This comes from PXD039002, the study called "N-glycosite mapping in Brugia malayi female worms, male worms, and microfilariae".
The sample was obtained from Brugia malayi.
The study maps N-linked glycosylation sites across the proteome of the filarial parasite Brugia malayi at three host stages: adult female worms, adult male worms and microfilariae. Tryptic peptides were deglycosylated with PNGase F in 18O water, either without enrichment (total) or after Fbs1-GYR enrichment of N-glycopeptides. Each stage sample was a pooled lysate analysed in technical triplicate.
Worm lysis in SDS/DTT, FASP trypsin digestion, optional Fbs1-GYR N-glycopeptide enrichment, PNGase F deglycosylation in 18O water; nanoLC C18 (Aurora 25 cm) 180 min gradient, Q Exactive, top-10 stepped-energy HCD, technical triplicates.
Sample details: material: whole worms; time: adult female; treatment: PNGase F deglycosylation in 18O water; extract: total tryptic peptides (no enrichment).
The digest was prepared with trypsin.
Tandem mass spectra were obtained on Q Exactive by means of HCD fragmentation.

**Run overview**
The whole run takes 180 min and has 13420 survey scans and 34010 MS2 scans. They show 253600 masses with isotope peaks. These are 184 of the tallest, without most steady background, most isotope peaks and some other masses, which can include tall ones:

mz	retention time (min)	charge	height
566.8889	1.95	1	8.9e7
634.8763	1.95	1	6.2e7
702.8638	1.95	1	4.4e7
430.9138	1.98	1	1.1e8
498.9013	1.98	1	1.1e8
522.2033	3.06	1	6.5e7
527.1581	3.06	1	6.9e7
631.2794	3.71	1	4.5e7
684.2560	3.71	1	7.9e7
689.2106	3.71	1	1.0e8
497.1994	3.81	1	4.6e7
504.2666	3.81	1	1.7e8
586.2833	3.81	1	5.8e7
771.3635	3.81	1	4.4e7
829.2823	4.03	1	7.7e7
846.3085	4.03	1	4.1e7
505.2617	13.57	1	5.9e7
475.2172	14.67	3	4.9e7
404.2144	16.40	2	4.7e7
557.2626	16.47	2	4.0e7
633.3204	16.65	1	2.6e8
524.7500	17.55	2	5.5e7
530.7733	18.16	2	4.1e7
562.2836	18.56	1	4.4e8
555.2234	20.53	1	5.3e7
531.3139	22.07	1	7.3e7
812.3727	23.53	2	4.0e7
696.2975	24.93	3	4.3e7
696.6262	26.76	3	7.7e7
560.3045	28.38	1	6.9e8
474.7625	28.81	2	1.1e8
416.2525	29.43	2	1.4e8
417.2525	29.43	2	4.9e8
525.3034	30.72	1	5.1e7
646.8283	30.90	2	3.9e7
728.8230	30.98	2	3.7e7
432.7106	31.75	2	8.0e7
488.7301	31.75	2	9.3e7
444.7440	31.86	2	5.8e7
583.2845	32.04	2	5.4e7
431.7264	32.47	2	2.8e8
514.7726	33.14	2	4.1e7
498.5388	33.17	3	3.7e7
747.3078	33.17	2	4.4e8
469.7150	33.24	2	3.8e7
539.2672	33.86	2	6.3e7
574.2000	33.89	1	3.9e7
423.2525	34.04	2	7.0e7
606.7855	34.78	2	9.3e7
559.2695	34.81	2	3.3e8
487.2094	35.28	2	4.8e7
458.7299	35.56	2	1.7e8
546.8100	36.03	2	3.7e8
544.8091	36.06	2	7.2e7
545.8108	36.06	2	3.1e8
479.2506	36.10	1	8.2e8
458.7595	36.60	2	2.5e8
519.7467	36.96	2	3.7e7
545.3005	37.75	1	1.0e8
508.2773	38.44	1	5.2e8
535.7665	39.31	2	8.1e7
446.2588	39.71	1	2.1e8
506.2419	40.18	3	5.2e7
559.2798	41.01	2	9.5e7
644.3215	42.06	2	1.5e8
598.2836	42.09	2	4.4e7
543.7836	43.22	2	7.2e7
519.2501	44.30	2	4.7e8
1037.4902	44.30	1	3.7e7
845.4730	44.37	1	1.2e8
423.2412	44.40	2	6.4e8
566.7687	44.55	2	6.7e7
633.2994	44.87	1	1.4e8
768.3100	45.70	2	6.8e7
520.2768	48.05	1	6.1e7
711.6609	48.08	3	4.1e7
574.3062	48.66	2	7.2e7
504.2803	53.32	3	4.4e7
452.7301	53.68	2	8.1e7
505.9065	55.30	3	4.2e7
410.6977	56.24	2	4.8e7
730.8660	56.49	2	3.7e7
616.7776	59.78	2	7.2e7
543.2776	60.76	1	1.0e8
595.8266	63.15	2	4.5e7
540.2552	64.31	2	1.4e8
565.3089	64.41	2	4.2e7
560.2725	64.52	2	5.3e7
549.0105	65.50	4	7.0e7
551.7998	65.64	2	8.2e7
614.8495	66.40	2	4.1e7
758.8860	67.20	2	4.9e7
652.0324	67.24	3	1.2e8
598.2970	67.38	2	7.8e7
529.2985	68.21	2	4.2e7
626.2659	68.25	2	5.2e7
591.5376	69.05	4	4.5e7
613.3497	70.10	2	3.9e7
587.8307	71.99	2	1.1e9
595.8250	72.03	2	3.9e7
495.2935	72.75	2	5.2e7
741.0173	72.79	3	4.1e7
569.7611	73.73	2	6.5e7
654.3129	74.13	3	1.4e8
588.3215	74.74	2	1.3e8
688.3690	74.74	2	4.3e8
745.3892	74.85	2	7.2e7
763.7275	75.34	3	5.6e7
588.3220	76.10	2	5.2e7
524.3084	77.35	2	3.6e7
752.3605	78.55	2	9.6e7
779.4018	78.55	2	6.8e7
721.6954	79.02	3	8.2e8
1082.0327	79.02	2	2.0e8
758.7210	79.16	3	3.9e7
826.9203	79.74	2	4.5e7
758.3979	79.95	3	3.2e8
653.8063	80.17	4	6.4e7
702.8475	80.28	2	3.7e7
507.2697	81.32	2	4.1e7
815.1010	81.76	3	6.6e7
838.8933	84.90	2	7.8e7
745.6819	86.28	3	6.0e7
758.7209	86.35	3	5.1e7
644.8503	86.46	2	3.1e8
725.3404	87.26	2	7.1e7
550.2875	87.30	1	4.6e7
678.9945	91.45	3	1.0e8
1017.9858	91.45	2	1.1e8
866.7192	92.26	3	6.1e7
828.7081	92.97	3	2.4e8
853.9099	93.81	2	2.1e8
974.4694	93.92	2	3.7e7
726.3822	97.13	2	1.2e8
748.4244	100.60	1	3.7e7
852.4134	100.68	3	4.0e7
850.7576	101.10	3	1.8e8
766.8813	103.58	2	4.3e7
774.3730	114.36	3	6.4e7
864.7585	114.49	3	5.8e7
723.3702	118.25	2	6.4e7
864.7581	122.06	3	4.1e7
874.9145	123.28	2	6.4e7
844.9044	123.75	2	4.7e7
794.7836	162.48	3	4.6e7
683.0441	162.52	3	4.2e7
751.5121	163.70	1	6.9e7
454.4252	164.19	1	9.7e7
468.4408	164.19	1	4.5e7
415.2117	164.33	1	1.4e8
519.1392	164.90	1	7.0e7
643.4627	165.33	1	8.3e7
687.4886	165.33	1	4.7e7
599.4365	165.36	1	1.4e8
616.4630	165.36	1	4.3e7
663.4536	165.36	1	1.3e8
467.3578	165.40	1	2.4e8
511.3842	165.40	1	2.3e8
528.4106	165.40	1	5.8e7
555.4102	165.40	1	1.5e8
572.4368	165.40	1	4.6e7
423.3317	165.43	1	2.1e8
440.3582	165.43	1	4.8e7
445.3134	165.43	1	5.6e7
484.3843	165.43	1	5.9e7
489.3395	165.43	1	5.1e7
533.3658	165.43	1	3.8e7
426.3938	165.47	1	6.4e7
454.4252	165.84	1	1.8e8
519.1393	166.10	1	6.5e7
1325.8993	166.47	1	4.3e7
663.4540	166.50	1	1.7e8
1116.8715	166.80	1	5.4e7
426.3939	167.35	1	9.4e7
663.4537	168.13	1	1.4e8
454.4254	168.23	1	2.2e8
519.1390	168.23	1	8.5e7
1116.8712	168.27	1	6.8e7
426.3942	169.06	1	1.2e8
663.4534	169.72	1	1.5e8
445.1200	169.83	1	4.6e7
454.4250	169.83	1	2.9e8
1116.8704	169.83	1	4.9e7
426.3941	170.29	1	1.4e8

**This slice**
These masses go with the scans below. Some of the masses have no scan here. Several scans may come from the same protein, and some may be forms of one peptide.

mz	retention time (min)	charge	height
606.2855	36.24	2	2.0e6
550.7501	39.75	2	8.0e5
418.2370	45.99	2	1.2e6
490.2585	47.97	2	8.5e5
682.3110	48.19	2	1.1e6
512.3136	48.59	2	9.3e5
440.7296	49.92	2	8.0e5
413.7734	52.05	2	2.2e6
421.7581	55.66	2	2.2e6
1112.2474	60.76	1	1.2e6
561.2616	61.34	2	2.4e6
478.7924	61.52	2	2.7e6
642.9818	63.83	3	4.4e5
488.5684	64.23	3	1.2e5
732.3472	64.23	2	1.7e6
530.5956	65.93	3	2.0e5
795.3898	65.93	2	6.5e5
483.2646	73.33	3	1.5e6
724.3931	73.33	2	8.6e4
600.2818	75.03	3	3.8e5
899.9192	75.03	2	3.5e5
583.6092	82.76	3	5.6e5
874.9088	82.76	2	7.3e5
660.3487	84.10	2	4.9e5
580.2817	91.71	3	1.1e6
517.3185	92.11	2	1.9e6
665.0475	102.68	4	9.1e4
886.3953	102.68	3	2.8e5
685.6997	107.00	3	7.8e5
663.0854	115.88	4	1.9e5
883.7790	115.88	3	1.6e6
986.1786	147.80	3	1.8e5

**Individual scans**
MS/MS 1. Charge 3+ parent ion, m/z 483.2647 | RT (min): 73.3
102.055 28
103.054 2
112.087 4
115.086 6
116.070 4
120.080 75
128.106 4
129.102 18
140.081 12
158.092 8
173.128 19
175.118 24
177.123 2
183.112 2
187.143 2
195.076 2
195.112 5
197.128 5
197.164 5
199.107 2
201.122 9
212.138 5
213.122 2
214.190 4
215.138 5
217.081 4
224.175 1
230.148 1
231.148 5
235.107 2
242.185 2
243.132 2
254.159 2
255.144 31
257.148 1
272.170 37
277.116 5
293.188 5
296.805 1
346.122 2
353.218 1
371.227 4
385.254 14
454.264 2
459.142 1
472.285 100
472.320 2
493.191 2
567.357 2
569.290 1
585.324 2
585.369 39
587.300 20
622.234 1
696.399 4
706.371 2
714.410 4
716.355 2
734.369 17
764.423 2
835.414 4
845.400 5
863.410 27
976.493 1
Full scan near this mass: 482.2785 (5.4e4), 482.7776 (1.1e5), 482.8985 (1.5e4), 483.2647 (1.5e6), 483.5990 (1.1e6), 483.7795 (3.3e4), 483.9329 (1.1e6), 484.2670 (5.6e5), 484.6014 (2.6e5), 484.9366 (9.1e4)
Call: KIETDFEISIPR
Conf.: confident
From: Vitellogenin domain-containing protein (Bm14109, A0A4E9FEZ1)
Annotation: imm E 102.055, imm R-NH3 112.087, imm F 120.080, y1-NH3+ 158.092, internal-IS-CO 173.128, y1+ 175.118, internal-IS-H2O 183.112, internal-IS 201.122, a2+ 214.190, internal-IE-CO 215.138, internal-TD 217.081, b2-H2O+ 224.175, b2+ 242.185, internal-IE 243.132, y2-H2O+ 254.159, y2-NH3+ 255.144, y2+ 272.170, internal-FE 277.116, y5++ 293.188, internal-ETD 346.122, b3-H2O+ 353.218, b3+ 371.227, y3+ 385.254, b4-H2O+ 454.264, y4+ 472.285, internal-ETDF 493.191, y5-H2O+ 567.357, b5-H2O+ 569.290, y5+ 585.369, b5+ 587.300, y6-H2O+ 696.399, a6+ 706.371, y6+ 714.410, b6-H2O+ 716.355, b6+ 734.369, a7+ 835.414, b7-H2O+ 845.400, b7+ 863.410, b8+ 976.493

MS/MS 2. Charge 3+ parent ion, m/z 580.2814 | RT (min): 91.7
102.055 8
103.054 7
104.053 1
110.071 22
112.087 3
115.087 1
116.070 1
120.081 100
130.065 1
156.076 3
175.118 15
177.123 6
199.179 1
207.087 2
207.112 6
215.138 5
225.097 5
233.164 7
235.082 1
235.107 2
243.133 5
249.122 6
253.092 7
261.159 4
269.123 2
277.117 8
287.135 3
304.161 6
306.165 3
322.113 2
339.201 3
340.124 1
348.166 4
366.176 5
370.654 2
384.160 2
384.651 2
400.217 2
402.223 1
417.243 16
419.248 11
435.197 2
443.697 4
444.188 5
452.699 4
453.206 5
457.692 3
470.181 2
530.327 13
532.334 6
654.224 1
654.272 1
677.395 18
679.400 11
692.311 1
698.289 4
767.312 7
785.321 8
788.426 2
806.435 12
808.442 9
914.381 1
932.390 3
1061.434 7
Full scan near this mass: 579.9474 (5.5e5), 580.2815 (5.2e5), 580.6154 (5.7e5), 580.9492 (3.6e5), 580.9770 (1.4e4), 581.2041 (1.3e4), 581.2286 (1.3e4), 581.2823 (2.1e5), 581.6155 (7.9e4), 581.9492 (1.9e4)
Call: IDHSMNSFEFLLER with an M+1 precursor
Conf.: confident
From: Vitellogenin domain-containing protein (Bm14109, A0A4E9FEZ1)
Annotation: imm E 102.055, imm M 104.053, imm H 110.071, imm R-NH3 112.087, imm F 120.081, y1+ 175.118, internal-HS-H2O 207.087, internal-SF-CO 207.112, internal-LE-CO 215.138, internal-HS 225.097, internal-FL-CO 233.164, internal-SF 235.107, internal-LE 243.133, internal-FE-CO 249.122, internal-DH 253.092, internal-FL 261.159, internal-FE 277.117, y2-NH3+ 287.135, y2+ 304.161, internal-DHS-H2O 322.113, y5++ 339.201, internal-DHS 340.124, b3-H2O+ 348.166, b3+ 366.176, b7-H2O++ 384.160, b7-NH3++ 384.651, y3-NH3+ 400.217, y3+ 417.243, b4-H2O+ 435.197, b4+ 453.206, b8-H2O++ 457.692, internal-HSMN 470.181, y4+ 530.327, y5+ 677.395, b6+ 698.289, b7-H2O+ 767.312, b7+ 785.321, y6-H2O+ 788.426, y6+ 806.435, b8-H2O+ 914.381, b8+ 932.390, b9+ 1061.434

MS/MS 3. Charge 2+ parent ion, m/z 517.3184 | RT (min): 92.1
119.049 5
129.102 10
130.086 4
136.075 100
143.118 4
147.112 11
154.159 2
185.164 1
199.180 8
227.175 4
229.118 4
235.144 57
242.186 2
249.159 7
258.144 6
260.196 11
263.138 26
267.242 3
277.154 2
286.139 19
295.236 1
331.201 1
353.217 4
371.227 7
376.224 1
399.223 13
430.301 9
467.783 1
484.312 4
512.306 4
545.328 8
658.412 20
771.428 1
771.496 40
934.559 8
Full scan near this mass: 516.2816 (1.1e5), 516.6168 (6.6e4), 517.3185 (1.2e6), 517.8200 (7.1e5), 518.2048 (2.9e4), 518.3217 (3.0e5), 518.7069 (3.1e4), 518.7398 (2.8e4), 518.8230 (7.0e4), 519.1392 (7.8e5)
Call: VYILDGILK
Conf.: confident
From: Vitellogenin domain-containing protein (Bm14109, A0A4E9FEZ1)
Annotation: y1-H2O+ 129.102, y1-NH3+ 130.086, imm Y 136.075, y1+ 147.112, internal-IL-CO 199.180, internal-IL 227.175, internal-LD 229.118, a2+ 235.144, y2-H2O+ 242.186, internal-YI-CO 249.159, y2+ 260.196, b2+ 263.138, internal-YI 277.154, internal-LDG 286.139, b3+ 376.224, internal-ILDG 399.223, y4+ 430.301, y8++ 467.783, y5+ 545.328, y6+ 658.412, y7+ 771.496, y8+ 934.559

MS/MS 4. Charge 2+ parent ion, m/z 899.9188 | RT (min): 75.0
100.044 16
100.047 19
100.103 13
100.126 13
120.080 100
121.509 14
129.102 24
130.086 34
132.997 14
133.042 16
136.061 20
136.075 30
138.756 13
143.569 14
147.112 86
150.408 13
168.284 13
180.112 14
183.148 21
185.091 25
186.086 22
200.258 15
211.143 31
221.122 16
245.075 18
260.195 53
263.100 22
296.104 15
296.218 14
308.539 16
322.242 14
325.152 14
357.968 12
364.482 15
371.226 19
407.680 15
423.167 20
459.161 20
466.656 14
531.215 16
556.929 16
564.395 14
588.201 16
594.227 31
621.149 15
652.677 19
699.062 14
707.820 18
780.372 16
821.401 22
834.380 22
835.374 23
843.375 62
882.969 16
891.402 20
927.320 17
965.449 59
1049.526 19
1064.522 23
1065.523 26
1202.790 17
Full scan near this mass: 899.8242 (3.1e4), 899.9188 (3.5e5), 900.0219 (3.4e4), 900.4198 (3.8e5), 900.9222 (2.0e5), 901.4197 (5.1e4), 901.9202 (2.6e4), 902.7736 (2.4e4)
Call: LPSNC(+57.02)YVGQEFDEIK
Conf.: fairly confident
From: Vitellogenin domain-containing protein (Bm14109, A0A4E9FEZ1)
Annotation: imm F 120.080, y1-H2O+ 129.102, y1-NH3+ 130.086, imm C(cam) 133.042, imm Y 136.075, y1+ 147.112, a2+ 183.148, internal-PS 185.091, internal-GQ 186.086, b2+ 211.143, internal-DE 245.075, y2+ 260.195, internal-FD 263.100, y3-H2O+ 371.226, internal-C(+57.02)YV 423.167, internal-PSNC(+57.02) 459.161, y6+ 780.372, b7+ 834.380, y14++ 843.375, b8+ 891.402, y8+ 965.449, y9+ 1064.522, y9+ M+1 1065.523

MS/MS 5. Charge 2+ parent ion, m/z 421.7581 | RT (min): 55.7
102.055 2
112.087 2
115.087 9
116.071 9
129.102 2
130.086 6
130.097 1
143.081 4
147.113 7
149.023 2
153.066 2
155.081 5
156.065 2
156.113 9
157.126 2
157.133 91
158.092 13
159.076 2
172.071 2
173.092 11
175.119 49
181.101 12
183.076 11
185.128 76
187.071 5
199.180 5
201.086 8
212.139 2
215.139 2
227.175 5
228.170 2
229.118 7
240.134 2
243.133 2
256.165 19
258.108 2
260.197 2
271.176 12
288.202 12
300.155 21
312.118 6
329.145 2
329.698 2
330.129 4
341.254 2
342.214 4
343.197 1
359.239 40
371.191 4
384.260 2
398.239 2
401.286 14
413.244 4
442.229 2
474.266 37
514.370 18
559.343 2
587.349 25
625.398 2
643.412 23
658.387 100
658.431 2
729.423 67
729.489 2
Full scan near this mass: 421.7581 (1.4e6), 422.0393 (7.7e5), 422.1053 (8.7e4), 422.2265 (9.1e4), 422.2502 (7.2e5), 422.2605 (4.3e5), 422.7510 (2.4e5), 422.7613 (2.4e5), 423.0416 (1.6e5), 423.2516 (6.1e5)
Call: IAAIDALR
Conf.: confident
From: Vitellogenin domain-containing protein (Bm14109, A0A4E9FEZ1)
Annotation: imm R-NH3 112.087, internal-AA-CO 115.087, internal-AA 143.081, a2+ 157.133, y1-NH3+ 158.092, internal-DA-CO 159.076, y1+ 175.119, b2+ 185.128, internal-DA 187.071, a3+ 228.170, internal-ID 229.118, b3+ 256.165, y2-NH3+ 271.176, y2+ 288.202, internal-AID 300.155, y6++ 329.698, y3-NH3+ 342.214, y3+ 359.239, internal-AAID 371.191, parent-NH3++ 413.244, y4+ 474.266, y5+ 587.349, y6+ 658.387, y7+ 729.423

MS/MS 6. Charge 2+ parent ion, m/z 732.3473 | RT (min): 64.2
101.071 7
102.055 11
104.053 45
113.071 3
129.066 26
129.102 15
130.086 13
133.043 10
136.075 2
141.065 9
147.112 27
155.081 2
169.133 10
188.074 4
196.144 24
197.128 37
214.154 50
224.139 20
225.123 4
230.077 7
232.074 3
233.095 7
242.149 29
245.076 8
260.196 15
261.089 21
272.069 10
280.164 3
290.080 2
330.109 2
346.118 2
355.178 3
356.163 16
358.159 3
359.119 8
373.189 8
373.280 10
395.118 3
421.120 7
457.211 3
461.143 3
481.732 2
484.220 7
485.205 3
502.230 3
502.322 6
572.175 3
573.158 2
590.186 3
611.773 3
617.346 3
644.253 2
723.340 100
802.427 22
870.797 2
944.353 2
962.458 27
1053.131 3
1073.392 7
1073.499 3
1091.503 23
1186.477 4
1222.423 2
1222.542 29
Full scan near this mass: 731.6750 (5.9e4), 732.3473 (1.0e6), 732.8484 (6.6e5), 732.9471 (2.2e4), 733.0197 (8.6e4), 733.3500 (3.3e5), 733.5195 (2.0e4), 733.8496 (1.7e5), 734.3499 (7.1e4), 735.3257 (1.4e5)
Call: QLMEC(+57.02)ANDELLK
Conf.: confident
From: Vitellogenin domain-containing protein (Bm14109, A0A4E9FEZ1)
Annotation: a1+ 101.071, imm E 102.055, imm M 104.053, y1-H2O+ 129.102, y1-NH3+ 130.086, imm C(cam) 133.043, y1+ 147.112, a2+ 214.154, b2-H2O+ 224.139, b2-NH3+ 225.123, internal-ND 230.077, internal-C(+57.02)A 232.074, internal-ME-CO 233.095, b2+ 242.149, internal-DE 245.076, y2+ 260.196, internal-ME 261.089, internal-EC(+57.02)-H2O 272.069, internal-EC(+57.02) 290.080, internal-C(+57.02)AN 346.118, b3-H2O+ 355.178, b3-NH3+ 356.163, internal-DEL 358.159, internal-NDE 359.119, b3+ 373.189, y3+ 373.280, internal-MEC(+57.02) 421.120, internal-C(+57.02)AND 461.143, y8++ 481.732, b4-H2O+ 484.220, b4-NH3+ 485.205, b4+ 502.230, y4+ 502.322, y10++ 611.773, y5+ 617.346, b5-H2O+ 644.253, parent-H2O++ 723.340, y7+ 802.427, b8-H2O+ 944.353, y8+ 962.458, b9-H2O+ 1073.392, y9-H2O+ 1073.499, y9+ 1091.503, b10-H2O+ 1186.477, y10+ 1222.542

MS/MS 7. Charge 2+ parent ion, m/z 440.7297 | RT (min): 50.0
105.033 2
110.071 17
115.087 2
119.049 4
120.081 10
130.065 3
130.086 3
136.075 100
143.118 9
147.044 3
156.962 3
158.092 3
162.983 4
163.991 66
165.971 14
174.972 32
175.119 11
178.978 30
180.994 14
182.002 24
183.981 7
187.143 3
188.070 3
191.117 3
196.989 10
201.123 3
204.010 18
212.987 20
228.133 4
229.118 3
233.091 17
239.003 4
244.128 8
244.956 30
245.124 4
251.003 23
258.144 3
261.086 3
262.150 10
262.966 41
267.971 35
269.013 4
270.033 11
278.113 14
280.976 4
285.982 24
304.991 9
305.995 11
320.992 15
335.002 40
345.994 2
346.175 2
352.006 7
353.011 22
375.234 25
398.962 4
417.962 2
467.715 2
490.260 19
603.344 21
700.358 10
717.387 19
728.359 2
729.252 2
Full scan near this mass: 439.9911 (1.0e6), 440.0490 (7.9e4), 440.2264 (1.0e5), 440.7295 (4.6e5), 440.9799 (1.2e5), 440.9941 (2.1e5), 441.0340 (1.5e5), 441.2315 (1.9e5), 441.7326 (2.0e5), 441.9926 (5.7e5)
Call: YNLDLSR
Conf.: confident
From: Vitellogenin domain-containing protein (Bm14109, A0A4E9FEZ1)
Annotation: imm Y 136.075, y1-NH3+ 158.092, y1+ 175.119, y2-NH3+ 245.124, b2-NH3+ 261.086, y2+ 262.150, b2+ 278.113, y3+ 375.234, y4+ 490.260, y5+ 603.344, y6-NH3+ 700.358, y6+ 717.387

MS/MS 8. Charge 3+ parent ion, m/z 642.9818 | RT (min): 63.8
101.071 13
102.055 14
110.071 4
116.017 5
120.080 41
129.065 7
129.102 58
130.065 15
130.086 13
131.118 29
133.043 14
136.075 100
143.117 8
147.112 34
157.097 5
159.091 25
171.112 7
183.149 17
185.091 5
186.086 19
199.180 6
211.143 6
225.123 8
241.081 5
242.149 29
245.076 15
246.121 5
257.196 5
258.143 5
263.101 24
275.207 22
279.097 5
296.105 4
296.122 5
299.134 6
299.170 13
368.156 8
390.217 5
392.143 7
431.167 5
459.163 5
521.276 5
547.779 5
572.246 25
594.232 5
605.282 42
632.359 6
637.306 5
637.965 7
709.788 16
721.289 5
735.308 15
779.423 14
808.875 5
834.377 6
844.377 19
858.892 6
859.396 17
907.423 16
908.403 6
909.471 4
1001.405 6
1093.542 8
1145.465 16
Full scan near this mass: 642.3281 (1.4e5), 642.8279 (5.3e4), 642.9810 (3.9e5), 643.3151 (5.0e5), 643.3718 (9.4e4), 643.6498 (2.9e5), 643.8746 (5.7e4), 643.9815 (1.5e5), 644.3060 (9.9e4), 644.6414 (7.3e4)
Compared with scan 4, the neutral mass is about 128.10 Da heavier. Shared peaks include scan 4's b2+, b7+ and y1+. Shifted by that mass, divided by the ion's charge: that scan's y8+ to 1093.542 (y9+ here), y14++ to 907.423 (y15++ here).
Call: LPSNC(+57.02)YVGQEFDEIKK
Conf.: confident
From: Vitellogenin domain-containing protein (Bm14109, A0A4E9FEZ1)
Annotation: imm Q 101.071, imm E 102.055, imm F 120.080, y1-H2O+ 129.102, y1-NH3+ 130.086, imm C(cam) 133.043, imm Y 136.075, y1+ 147.112, a2+ 183.149, b2+ 211.143, y2-H2O+ 257.196, y2+ 275.207, internal-PSN 299.134, y6++ 390.217, internal-EFD 392.143, internal-PSNC(+57.02) 459.163, b5+ 572.246, y15+++ 605.282, y5+ 632.359, parent-NH3+++ 637.306, internal-PSNC(+57.02)YV 721.289, b6+ 735.308, y6+ 779.423, b7+ 834.377, y14++ 858.892, y15++ 907.423, y9+ 1093.542

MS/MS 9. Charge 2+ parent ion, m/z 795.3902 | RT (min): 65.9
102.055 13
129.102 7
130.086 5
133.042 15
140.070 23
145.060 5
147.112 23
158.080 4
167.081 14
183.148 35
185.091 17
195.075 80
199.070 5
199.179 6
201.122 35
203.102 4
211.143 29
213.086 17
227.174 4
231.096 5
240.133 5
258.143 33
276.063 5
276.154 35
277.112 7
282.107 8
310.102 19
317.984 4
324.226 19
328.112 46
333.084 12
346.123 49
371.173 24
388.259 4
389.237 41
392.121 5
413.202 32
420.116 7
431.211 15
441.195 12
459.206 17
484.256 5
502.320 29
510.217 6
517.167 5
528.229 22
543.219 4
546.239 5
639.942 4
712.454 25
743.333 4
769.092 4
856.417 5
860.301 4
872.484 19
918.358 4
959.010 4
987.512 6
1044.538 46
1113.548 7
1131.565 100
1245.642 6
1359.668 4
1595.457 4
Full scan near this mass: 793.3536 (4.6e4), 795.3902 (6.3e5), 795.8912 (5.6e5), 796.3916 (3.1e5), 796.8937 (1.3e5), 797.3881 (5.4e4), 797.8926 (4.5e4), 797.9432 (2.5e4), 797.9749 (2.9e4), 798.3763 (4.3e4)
Call: ETDISGDC(+57.02)PIIIEK
Conf.: confident
From: Vitellogenin domain-containing protein (Bm14109, A0A4E9FEZ1)
Annotation: a1+ 102.055, y1-H2O+ 129.102, y1-NH3+ 130.086, imm C(cam) 133.042, internal-SG 145.060, y1+ 147.112, internal-PI-CO 183.148, internal-II-CO 199.179, internal-IS 201.122, a2+ 203.102, internal-PI 211.143, b2-H2O+ 213.086, internal-II 227.174, b2+ 231.096, y2-H2O+ 258.143, internal-DC(+57.02) 276.063, y2+ 276.154, internal-PII 324.226, b3-H2O+ 328.112, internal-GDC(+57.02) 333.084, b3+ 346.123, internal-C(+57.02)PI 371.173, y3+ 389.237, internal-SGDC(+57.02) 420.116, a4+ 431.211, b4-H2O+ 441.195, b4+ 459.206, internal-C(+57.02)PII 484.256, y4+ 502.320, b5-H2O+ 528.229, b5+ 546.239, y6+ 712.454, b8-H2O+ 860.301, y7+ 872.484, y8+ 987.512, y9+ 1044.538, y10-H2O+ 1113.548, y10+ 1131.565, y12+ 1359.668

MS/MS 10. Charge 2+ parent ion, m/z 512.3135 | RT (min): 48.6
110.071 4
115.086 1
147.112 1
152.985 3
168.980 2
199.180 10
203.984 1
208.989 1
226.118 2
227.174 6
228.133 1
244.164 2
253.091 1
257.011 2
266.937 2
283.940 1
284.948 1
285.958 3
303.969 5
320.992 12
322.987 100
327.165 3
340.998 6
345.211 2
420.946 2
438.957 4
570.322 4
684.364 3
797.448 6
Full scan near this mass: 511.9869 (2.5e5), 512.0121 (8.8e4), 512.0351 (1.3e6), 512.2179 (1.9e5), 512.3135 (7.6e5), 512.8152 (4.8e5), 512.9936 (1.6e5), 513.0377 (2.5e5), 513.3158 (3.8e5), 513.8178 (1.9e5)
Call: ILINPQTPK
Conf.: confident
From: Vitellogenin domain-containing protein (Bm14109, A0A4E9FEZ1)
Annotation: y1+ 147.112, a2+ 199.180, b2+ 227.174, y4-H2O++ 228.133, y2+ 244.164, y3+ 345.211, y5+ 570.322, y6+ 684.364, y7+ 797.448

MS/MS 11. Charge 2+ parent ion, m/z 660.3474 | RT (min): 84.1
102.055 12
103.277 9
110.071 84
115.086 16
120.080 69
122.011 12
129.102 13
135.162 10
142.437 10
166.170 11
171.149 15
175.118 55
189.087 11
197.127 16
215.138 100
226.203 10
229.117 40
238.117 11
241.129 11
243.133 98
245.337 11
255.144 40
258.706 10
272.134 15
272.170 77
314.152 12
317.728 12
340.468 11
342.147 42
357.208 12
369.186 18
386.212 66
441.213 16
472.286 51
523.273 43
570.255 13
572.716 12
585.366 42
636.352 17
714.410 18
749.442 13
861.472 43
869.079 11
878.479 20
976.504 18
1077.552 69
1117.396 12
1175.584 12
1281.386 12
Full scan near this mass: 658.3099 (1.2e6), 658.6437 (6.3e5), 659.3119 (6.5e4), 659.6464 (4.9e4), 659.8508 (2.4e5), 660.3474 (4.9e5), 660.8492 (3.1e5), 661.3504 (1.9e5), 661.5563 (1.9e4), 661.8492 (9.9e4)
Relative to scan 1, the neutral mass is about 128.09 Da lighter. Shared peaks include scan 1's y1+, y2+, y4+, y5+ and y6+. Moved by the same mass: scan 1's b3+ to 243.133 (b2+ here).
Call: IETDFEISIPR
Conf.: confident
From: Vitellogenin domain-containing protein (Bm14109, A0A4E9FEZ1)
Annotation: imm E 102.055, imm F 120.080, y1+ 175.118, a2+ 215.138, b2+ 243.133, y2-NH3+ 255.144, y2+ 272.170, y4+ 472.286, y5+ 585.366, y6+ 714.410, y7+ 861.472, y8+ 976.504, y9+ 1077.552

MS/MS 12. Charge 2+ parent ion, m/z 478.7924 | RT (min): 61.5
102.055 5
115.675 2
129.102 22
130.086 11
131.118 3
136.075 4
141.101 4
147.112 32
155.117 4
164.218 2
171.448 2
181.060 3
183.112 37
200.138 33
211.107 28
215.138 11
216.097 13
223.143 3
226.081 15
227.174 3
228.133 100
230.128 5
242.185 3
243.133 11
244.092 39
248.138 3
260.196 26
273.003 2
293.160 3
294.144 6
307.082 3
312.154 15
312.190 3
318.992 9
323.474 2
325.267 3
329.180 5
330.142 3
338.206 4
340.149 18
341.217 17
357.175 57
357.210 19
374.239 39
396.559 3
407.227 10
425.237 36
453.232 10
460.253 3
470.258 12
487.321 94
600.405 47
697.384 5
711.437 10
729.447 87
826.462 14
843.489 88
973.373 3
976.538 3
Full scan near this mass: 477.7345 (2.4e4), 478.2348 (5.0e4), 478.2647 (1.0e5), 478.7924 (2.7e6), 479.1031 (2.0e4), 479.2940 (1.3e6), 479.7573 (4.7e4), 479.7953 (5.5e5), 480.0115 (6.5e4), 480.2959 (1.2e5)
Call: INEILNLK
Conf.: confident
From: Vitellogenin domain-containing protein (Bm14109, A0A4E9FEZ1)
Annotation: imm E 102.055, y1-H2O+ 129.102, y1-NH3+ 130.086, y1+ 147.112, a2+ 200.138, b2-NH3+ 211.107, internal-EI-CO 215.138, internal-NE-CO 216.097, internal-NE-H2O 226.081, internal-IL 227.174, b2+ 228.133, y2-H2O+ 242.185, internal-EI 243.133, internal-NE 244.092, y2+ 260.196, a3+ 329.180, b3-NH3+ 340.149, internal-ILN 341.217, b3+ 357.175, y3-NH3+ 357.210, y3+ 374.239, b4-NH3+ 453.232, b4+ 470.258, y4+ 487.321, y5+ 600.405, b6+ 697.384, y6-H2O+ 711.437, y6+ 729.447, y7-NH3+ 826.462, y7+ 843.489

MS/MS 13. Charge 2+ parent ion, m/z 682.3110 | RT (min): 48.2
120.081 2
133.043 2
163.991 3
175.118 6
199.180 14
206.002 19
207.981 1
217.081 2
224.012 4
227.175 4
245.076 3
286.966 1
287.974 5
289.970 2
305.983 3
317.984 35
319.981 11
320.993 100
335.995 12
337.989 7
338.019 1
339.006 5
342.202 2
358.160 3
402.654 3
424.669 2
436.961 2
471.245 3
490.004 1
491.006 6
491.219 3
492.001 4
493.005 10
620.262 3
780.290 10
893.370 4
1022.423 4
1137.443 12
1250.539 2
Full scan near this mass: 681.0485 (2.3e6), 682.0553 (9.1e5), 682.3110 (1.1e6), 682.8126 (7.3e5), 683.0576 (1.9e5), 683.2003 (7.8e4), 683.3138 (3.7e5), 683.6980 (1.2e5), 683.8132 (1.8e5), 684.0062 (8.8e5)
Call: IIDELC(+57.02)ESNDR
Conf.: confident
From: Vitellogenin domain-containing protein (Bm14109, A0A4E9FEZ1)
Annotation: imm C(cam) 133.043, y1+ 175.118, a2+ 199.180, b2+ 227.175, b3+ 342.202, internal-IDE 358.160, b4+ 471.245, y4+ 491.219, y5+ 620.262, y6+ 780.290, y7+ 893.370, y8+ 1022.423, y9+ 1137.443, y10+ 1250.539

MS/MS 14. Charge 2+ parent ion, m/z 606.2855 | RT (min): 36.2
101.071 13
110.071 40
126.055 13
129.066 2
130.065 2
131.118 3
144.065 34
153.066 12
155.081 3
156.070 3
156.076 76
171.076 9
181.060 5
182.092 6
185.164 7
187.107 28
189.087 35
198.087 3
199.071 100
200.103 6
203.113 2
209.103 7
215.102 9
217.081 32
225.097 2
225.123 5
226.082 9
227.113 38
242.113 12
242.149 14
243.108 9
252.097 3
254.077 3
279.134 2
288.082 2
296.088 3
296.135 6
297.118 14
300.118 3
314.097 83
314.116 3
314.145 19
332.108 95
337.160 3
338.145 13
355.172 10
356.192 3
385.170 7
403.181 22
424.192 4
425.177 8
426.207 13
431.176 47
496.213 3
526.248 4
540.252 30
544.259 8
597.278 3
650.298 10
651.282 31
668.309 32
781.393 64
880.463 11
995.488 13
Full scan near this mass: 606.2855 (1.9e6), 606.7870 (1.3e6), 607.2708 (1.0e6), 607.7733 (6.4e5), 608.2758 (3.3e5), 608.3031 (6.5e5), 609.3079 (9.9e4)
Call: DTDVIQNAQAH
Conf.: confident
From: Vitellogenin domain-containing protein (Bm14109, A0A4E9FEZ1)
Annotation: imm Q 101.071, imm H 110.071, y1+ 156.076, internal-DV-CO 187.107, a2+ 189.087, b2-H2O+ 199.071, internal-AQ 200.103, y2-H2O+ 209.103, internal-DV 215.102, b2+ 217.081, y2+ 227.113, internal-IQ 242.149, internal-QN 243.108, b3-H2O+ 314.097, internal-QNA 314.145, b3+ 332.108, y3-H2O+ 337.160, y3-NH3+ 338.145, y3+ 355.172, internal-IQN 356.192, a4+ 403.181, y4+ 426.207, b4+ 431.176, b5-H2O+ 526.248, y5+ 540.252, b5+ 544.259, parent-H2O++ 597.278, y6-NH3+ 651.282, y6+ 668.309, y7+ 781.393, y8+ 880.463, y9+ 995.488

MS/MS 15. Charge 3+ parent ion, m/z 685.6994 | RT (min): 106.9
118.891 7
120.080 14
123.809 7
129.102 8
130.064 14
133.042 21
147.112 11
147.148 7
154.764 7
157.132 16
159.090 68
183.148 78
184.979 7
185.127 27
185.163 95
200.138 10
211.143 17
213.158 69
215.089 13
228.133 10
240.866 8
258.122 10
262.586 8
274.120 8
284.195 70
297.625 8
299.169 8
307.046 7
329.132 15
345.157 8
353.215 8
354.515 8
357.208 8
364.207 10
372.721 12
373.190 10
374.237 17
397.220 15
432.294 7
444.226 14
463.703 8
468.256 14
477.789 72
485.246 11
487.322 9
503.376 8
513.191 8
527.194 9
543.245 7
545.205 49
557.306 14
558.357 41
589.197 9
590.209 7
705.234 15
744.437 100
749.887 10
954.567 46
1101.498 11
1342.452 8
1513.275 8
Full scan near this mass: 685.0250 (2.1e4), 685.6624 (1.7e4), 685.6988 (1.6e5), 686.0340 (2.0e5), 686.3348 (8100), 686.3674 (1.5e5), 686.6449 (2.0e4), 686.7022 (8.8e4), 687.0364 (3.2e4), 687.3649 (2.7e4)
Call: VIAIC(+57.02)PNN(+0.98)TDPIWAINIK with an M+2 precursor
Conf.: tentative
Competing matches: VIAIC(+57.02)PN(+0.98)NTDPIWAINIK with an M+2 precursor - tentative
From: Vitellogenin domain-containing protein (Bm14109, A0A4E9FEZ1)
Annotation under the best match: y1-H2O+ 129.102, imm C(cam) 133.042, y1+ 147.112, internal-IA-CO 157.132, imm W 159.090, internal-PI-CO 183.148, internal-IA 185.127, a2+ 185.163, internal-IN-CO 200.138, internal-PI 211.143, b2+ 213.158, internal-IN 228.133, internal-WA 258.122, internal-IC(+57.02) 274.120, b3+ 284.195, internal-AIN 299.169, internal-AIC(+57.02) 345.157, y3-NH3+ 357.208, y6-NH3++ 364.207, y6++ 372.721, y3+ 374.237, internal-PIW 397.220, internal-PIWA 468.256, y8++ 477.789, internal-WAIN 485.246, y4+ 487.322, b5+ 557.306, y5+ 558.357, y6+ 744.437, y8+ 954.567

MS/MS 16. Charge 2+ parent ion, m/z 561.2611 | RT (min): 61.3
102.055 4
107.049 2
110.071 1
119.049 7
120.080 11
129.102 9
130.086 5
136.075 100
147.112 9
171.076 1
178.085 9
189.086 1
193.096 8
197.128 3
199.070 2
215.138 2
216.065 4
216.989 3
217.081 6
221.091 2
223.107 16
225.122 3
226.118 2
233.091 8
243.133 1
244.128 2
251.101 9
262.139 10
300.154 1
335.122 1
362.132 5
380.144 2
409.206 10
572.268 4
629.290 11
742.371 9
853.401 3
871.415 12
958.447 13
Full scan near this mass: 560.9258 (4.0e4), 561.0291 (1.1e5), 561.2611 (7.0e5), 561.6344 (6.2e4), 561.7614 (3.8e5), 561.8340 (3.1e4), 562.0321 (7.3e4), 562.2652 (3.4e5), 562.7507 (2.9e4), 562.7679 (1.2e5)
Call: YSELGYFDK
Conf.: confident
From: Vitellogenin domain-containing protein (Bm14109, A0A4E9FEZ1)
Annotation: imm E 102.055, imm F 120.080, y1-H2O+ 129.102, y1-NH3+ 130.086, imm Y 136.075, y1+ 147.112, internal-SE-CO 189.086, internal-GY-CO 193.096, internal-SE-H2O 199.070, internal-EL-CO 215.138, internal-SE 217.081, internal-GY 221.091, a2+ 223.107, internal-EL-H2O 225.122, b2-H2O+ 233.091, internal-EL 243.133, y2-H2O+ 244.128, b2+ 251.101, y2+ 262.139, internal-ELG 300.154, b3-H2O+ 362.132, b3+ 380.144, y3+ 409.206, y4+ 572.268, y5+ 629.290, y6+ 742.371, y7-H2O+ 853.401, y7+ 871.415, y8+ 958.447

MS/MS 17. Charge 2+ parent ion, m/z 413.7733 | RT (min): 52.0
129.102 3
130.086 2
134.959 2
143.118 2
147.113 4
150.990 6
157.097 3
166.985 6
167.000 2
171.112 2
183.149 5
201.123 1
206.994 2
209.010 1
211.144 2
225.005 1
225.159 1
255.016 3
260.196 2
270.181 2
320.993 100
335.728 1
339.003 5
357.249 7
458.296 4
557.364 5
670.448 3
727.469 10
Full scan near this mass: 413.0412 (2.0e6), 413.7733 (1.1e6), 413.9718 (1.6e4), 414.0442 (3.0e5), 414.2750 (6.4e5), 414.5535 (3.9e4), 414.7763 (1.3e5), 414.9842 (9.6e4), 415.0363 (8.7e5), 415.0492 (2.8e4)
Call: VGIVTPIK
Conf.: confident
From: Vitellogenin domain-containing protein (Bm14109, A0A4E9FEZ1)
Annotation: a2+ 129.102, y1-NH3+ 130.086, y1+ 147.113, b2+ 157.097, y2+ 260.196, b3+ 270.181, y6++ 335.728, y3+ 357.249, y4+ 458.296, y5+ 557.364, y6+ 670.448, y7+ 727.469

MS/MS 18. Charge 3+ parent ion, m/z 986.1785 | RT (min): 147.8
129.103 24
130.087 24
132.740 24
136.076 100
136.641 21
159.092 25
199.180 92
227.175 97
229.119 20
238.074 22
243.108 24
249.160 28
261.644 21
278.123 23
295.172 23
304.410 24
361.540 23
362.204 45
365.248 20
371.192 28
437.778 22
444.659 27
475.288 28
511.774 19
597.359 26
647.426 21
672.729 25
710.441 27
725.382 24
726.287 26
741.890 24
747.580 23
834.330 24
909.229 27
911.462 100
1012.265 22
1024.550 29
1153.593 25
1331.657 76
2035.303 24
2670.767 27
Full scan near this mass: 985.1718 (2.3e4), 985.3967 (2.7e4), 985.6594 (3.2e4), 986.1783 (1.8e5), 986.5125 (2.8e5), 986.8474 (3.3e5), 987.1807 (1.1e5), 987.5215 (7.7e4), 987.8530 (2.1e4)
Call: IIIEQLNNETIN(+0.98)QVGSYIWSYLNTK with an M+2 precursor
Conf.: doubtful
Competing matches: IIIEQLNN(+0.98)ETINQVGSYIWSYLNTK with an M+2 precursor - doubtful; IIIEQLN(+0.98)NETINQVGSYIWSYLNTK with an M+2 precursor - doubtful; IIIEQLNNETINQ(+0.98)VGSYIWSYLNTK with an M+2 precursor - doubtful
From: Vitellogenin domain-containing protein (Bm14109, A0A4E9FEZ1)
Annotation under the best match: y1-H2O+ 129.103, y1-NH3+ 130.087, imm Y 136.076, imm W 159.092, a2+ 199.180, b2+ 227.175, internal-IN(+0.98) 229.119, y3+ 362.204, internal-IEQ 371.192, y4+ 475.288, b5+ 597.359, b6+ 710.441, y6+ 725.382, y7+ 911.462, y8+ 1024.550, y11+ 1331.657

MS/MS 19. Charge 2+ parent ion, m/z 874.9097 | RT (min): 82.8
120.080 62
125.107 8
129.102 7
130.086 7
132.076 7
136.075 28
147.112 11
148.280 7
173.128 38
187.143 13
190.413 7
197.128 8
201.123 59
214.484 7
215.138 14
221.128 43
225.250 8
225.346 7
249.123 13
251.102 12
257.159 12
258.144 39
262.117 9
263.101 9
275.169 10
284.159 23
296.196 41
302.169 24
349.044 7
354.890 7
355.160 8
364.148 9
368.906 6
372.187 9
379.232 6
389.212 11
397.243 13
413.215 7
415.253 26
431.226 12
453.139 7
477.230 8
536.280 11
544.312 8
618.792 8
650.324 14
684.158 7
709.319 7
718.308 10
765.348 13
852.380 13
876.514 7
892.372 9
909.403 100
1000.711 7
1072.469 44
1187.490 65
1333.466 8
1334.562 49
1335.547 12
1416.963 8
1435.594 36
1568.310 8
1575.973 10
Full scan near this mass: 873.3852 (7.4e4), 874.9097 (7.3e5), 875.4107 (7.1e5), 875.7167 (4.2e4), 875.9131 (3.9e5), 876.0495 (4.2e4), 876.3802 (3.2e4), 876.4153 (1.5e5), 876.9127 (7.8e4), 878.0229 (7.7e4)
Call: LSITFDYGSDNFNQK
Conf.: confident
From: Vitellogenin domain-containing protein (Bm14109, A0A4E9FEZ1)
Annotation: imm F 120.080, y1-H2O+ 129.102, y1-NH3+ 130.086, imm Y 136.075, y1+ 147.112, a2+ 173.128, internal-IT-CO 187.143, internal-IT-H2O 197.128, b2+ 201.123, internal-IT 215.138, internal-TF-CO 221.128, internal-TF 249.123, y2-H2O+ 257.159, y2-NH3+ 258.144, internal-NF 262.117, internal-FD 263.101, y2+ 275.169, internal-SIT-H2O 284.159, b3-H2O+ 296.196, internal-SIT 302.169, internal-TFD 364.148, y3-NH3+ 372.187, y3+ 389.212, b4-H2O+ 397.243, b4+ 415.253, internal-ITFD 477.230, y4+ 536.280, b5-H2O+ 544.312, y5+ 650.324, y12++ 718.308, y6+ 765.348, y7+ 852.380, y8-NH3+ 892.372, y8+ 909.403, y9+ 1072.469, y10+ 1187.490, y11+ 1334.562, y12+ 1435.594

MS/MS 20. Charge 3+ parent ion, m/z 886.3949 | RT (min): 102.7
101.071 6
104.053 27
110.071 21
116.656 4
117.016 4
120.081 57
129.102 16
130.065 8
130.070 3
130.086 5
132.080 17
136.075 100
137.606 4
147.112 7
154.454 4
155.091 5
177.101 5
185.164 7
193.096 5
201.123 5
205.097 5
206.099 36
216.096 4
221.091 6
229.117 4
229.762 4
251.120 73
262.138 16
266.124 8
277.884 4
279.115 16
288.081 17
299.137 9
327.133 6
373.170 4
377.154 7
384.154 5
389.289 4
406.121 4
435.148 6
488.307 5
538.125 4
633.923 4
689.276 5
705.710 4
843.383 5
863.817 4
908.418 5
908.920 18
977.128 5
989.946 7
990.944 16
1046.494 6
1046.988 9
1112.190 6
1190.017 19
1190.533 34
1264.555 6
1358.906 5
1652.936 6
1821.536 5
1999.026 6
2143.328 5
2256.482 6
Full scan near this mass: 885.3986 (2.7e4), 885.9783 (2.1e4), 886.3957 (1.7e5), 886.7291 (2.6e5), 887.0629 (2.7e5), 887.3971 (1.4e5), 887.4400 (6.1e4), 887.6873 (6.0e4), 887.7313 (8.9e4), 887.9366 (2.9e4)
Call: MFGDDLYYYGYQMEQHQLIDK
Conf.: fairly confident
From: Vitellogenin domain-containing protein (Bm14109, A0A4E9FEZ1)
Annotation: imm Q 101.071, imm M 104.053, imm H 110.071, imm F 120.081, y1-H2O+ 129.102, y1-NH3+ 130.086, imm Y 136.075, y1+ 147.112, internal-FG-CO 177.101, internal-YG-CO 193.096, internal-DL-CO 201.123, internal-FG 205.097, internal-YG 221.091, internal-DL 229.117, a2+ 251.120, y2+ 262.138, internal-QH 266.124, b2+ 279.115, internal-GDD 288.081, internal-YY-CO 299.137, internal-YY 327.133, internal-YYG 384.154, internal-FGDD 435.148, y4+ 488.307, y14++ 908.418, y15++ 989.946, y16++ 1046.494, y16++ M+1 1046.988, y19++ 1190.017

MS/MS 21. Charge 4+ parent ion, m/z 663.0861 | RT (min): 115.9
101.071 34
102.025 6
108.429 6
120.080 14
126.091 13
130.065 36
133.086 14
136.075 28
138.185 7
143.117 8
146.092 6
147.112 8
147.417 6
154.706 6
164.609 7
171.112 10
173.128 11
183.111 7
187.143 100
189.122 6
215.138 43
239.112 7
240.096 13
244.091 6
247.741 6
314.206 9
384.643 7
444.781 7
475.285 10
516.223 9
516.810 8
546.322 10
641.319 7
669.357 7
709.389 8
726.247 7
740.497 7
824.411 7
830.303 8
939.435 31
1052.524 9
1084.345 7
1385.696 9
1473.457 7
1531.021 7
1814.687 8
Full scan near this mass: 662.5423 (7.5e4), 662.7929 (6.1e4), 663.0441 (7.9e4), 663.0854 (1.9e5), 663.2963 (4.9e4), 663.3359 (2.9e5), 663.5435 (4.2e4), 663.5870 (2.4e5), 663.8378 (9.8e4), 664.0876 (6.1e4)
Call: TIVLDGNLQQMQQQLDDYATNLK
Conf.: fairly confident
From: Vitellogenin domain-containing protein (Bm14109, A0A4E9FEZ1)
Annotation: imm Q 101.071, imm Y 136.075, y1+ 147.112, a2+ 187.143, b2+ 215.138, b3+ 314.206, y4+ 475.285, internal-QQMQ 516.223, y5+ 546.322, y6+ 709.389, y7+ 824.411, y8+ 939.435, y9+ 1052.524

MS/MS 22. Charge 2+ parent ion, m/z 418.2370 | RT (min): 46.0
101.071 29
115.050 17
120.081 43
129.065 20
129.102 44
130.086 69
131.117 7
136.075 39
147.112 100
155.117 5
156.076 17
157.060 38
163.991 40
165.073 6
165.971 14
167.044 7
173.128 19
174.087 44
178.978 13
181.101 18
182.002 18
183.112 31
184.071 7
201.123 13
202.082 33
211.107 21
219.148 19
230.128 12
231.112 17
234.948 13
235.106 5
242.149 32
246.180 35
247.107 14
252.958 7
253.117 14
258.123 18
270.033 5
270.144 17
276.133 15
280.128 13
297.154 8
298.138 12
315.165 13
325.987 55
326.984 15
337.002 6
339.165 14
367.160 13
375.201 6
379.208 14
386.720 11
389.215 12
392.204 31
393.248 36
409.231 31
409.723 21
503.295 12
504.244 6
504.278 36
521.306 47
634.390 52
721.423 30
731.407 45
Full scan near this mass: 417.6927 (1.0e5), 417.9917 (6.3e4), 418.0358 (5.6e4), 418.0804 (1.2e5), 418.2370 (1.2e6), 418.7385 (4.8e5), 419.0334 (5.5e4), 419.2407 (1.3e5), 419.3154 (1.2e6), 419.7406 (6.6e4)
Call: NSLQFVK
Conf.: confident
From: Vitellogenin domain-containing protein (Bm14109, A0A4E9FEZ1)
Annotation: imm Q 101.071, imm F 120.081, y1-H2O+ 129.102, y1-NH3+ 130.086, y1+ 147.112, internal-SL-CO 173.128, a2+ 174.087, internal-SL-H2O 183.112, b2-H2O+ 184.071, internal-SL 201.123, b2+ 202.082, internal-LQ 242.149, y2+ 246.180, internal-QF 276.133, b3-H2O+ 297.154, b3-NH3+ 298.138, b3+ 315.165, internal-QFV 375.201, internal-LQF 389.215, y3+ 393.248, parent-H2O++ 409.231, parent-NH3++ 409.723, y4-H2O+ 503.295, y4-NH3+ 504.278, y4+ 521.306, y5+ 634.390, y6+ 721.423

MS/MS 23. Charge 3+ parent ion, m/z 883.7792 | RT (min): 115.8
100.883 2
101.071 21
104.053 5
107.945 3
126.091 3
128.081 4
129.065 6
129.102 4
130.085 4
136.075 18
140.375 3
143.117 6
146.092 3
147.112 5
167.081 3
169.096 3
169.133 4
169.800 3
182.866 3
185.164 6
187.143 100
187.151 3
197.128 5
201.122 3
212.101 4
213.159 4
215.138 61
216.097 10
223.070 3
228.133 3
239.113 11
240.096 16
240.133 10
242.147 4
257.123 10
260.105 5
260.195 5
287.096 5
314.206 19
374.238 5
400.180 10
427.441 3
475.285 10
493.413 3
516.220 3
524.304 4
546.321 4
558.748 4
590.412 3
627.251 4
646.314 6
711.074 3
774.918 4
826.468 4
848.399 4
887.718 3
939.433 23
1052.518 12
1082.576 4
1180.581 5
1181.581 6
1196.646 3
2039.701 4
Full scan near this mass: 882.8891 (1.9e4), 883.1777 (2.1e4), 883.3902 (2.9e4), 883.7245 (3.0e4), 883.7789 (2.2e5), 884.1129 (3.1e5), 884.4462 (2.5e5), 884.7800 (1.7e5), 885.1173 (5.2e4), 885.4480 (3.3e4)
The same neutral mass as scan 21, in a different charge state and at about the same time. Shared peaks include that scan's b2+, b3+, y1+, y4+, y5+, y8+ and y9+.
Call: TIVLDGNLQQMQQQLDDYATNLK
Conf.: confident
From: Vitellogenin domain-containing protein (Bm14109, A0A4E9FEZ1)
Annotation: imm Q 101.071, imm M 104.053, y1-H2O+ 129.102, y1-NH3+ 130.085, imm Y 136.075, y1+ 147.112, internal-IV-CO 185.164, a2+ 187.143, b2-H2O+ 197.128, internal-IV 213.159, b2+ 215.138, internal-TN 216.097, internal-NL 228.133, internal-LQ 242.147, internal-QQ 257.123, internal-QM 260.105, y2+ 260.195, internal-DGN 287.096, b3+ 314.206, y3+ 374.238, internal-LDGN 400.180, y4+ 475.285, internal-QQMQ 516.220, b5-H2O+ 524.304, y5+ 546.321, y11-NH3++ 646.314, b8+ 826.468, y14++ 848.399, y8+ 939.433, y9+ 1052.518, b10+ 1082.576, y10+ 1180.581, y10+ M+1 1181.581

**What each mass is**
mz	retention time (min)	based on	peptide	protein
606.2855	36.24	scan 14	DTDVIQNAQAH	Vitellogenin domain-containing protein (A0A4E9FEZ1)
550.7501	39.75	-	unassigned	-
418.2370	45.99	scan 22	NSLQFVK	Vitellogenin domain-containing protein (A0A4E9FEZ1)
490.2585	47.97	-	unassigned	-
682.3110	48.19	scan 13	IIDELC(+57.02)ESNDR	Vitellogenin domain-containing protein (A0A4E9FEZ1)
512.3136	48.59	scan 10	ILINPQTPK	Vitellogenin domain-containing protein (A0A4E9FEZ1)
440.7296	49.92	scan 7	YNLDLSR	Vitellogenin domain-containing protein (A0A4E9FEZ1)
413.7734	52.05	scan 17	VGIVTPIK	Vitellogenin domain-containing protein (A0A4E9FEZ1)
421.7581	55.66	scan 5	IAAIDALR	Vitellogenin domain-containing protein (A0A4E9FEZ1)
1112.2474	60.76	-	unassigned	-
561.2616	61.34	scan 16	YSELGYFDK	Vitellogenin domain-containing protein (A0A4E9FEZ1)
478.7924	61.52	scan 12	INEILNLK	Vitellogenin domain-containing protein (A0A4E9FEZ1)
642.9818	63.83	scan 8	LPSNC(+57.02)YVGQEFDEIKK	Vitellogenin domain-containing protein (A0A4E9FEZ1)
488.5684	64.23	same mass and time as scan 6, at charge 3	QLMEC(+57.02)ANDELLK	Vitellogenin domain-containing protein (A0A4E9FEZ1)
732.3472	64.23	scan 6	QLMEC(+57.02)ANDELLK	Vitellogenin domain-containing protein (A0A4E9FEZ1)
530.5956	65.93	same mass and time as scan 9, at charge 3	ETDISGDC(+57.02)PIIIEK	Vitellogenin domain-containing protein (A0A4E9FEZ1)
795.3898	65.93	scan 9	ETDISGDC(+57.02)PIIIEK	Vitellogenin domain-containing protein (A0A4E9FEZ1)
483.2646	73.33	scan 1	KIETDFEISIPR	Vitellogenin domain-containing protein (A0A4E9FEZ1)
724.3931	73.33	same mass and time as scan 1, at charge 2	KIETDFEISIPR	Vitellogenin domain-containing protein (A0A4E9FEZ1)
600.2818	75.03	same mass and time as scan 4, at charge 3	LPSNC(+57.02)YVGQEFDEIK	Vitellogenin domain-containing protein (A0A4E9FEZ1)
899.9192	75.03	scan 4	LPSNC(+57.02)YVGQEFDEIK	Vitellogenin domain-containing protein (A0A4E9FEZ1)
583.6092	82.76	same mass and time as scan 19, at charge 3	LSITFDYGSDNFNQK	Vitellogenin domain-containing protein (A0A4E9FEZ1)
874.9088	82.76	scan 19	LSITFDYGSDNFNQK	Vitellogenin domain-containing protein (A0A4E9FEZ1)
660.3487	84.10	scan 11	IETDFEISIPR	Vitellogenin domain-containing protein (A0A4E9FEZ1)
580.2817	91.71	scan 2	IDHSMNSFEFLLER with an M+1 precursor	Vitellogenin domain-containing protein (A0A4E9FEZ1)
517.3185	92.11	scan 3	VYILDGILK	Vitellogenin domain-containing protein (A0A4E9FEZ1)
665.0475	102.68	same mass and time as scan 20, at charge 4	MFGDDLYYYGYQMEQHQLIDK	Vitellogenin domain-containing protein (A0A4E9FEZ1)
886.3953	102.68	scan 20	MFGDDLYYYGYQMEQHQLIDK	Vitellogenin domain-containing protein (A0A4E9FEZ1)
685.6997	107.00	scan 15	VIAIC(+57.02)PNN(+0.98)TDPIWAINIK with an M+2 precursor (uncertain)	Vitellogenin domain-containing protein (A0A4E9FEZ1)
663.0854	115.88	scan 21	TIVLDGNLQQMQQQLDDYATNLK	Vitellogenin domain-containing protein (A0A4E9FEZ1)
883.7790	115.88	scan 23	TIVLDGNLQQMQQQLDDYATNLK	Vitellogenin domain-containing protein (A0A4E9FEZ1)
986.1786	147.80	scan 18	IIIEQLNNETIN(+0.98)QVGSYIWSYLNTK with an M+2 precursor (uncertain)	Vitellogenin domain-containing protein (A0A4E9FEZ1)

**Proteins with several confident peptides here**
- Scans 1, 2, 3, 4, 5, 6, 7, 8, 9, 10, 11, 12, 13, 14, 15, 16, 17, 18, 19, 20, 21, 22 and 23: 22 peptides of Vitellogenin domain-containing protein (Bm14109, A0A4E9FEZ1). These scans cover residues 70-80, 125-142, 158-171, 174-181, 277-298, 300-310, 439-454, 490-497, 529-565, 589-595, 599-607, 716-736, 941-954, 977-988, 993-1023, 1030-1038 and 1095-1103 of its 3125 residues.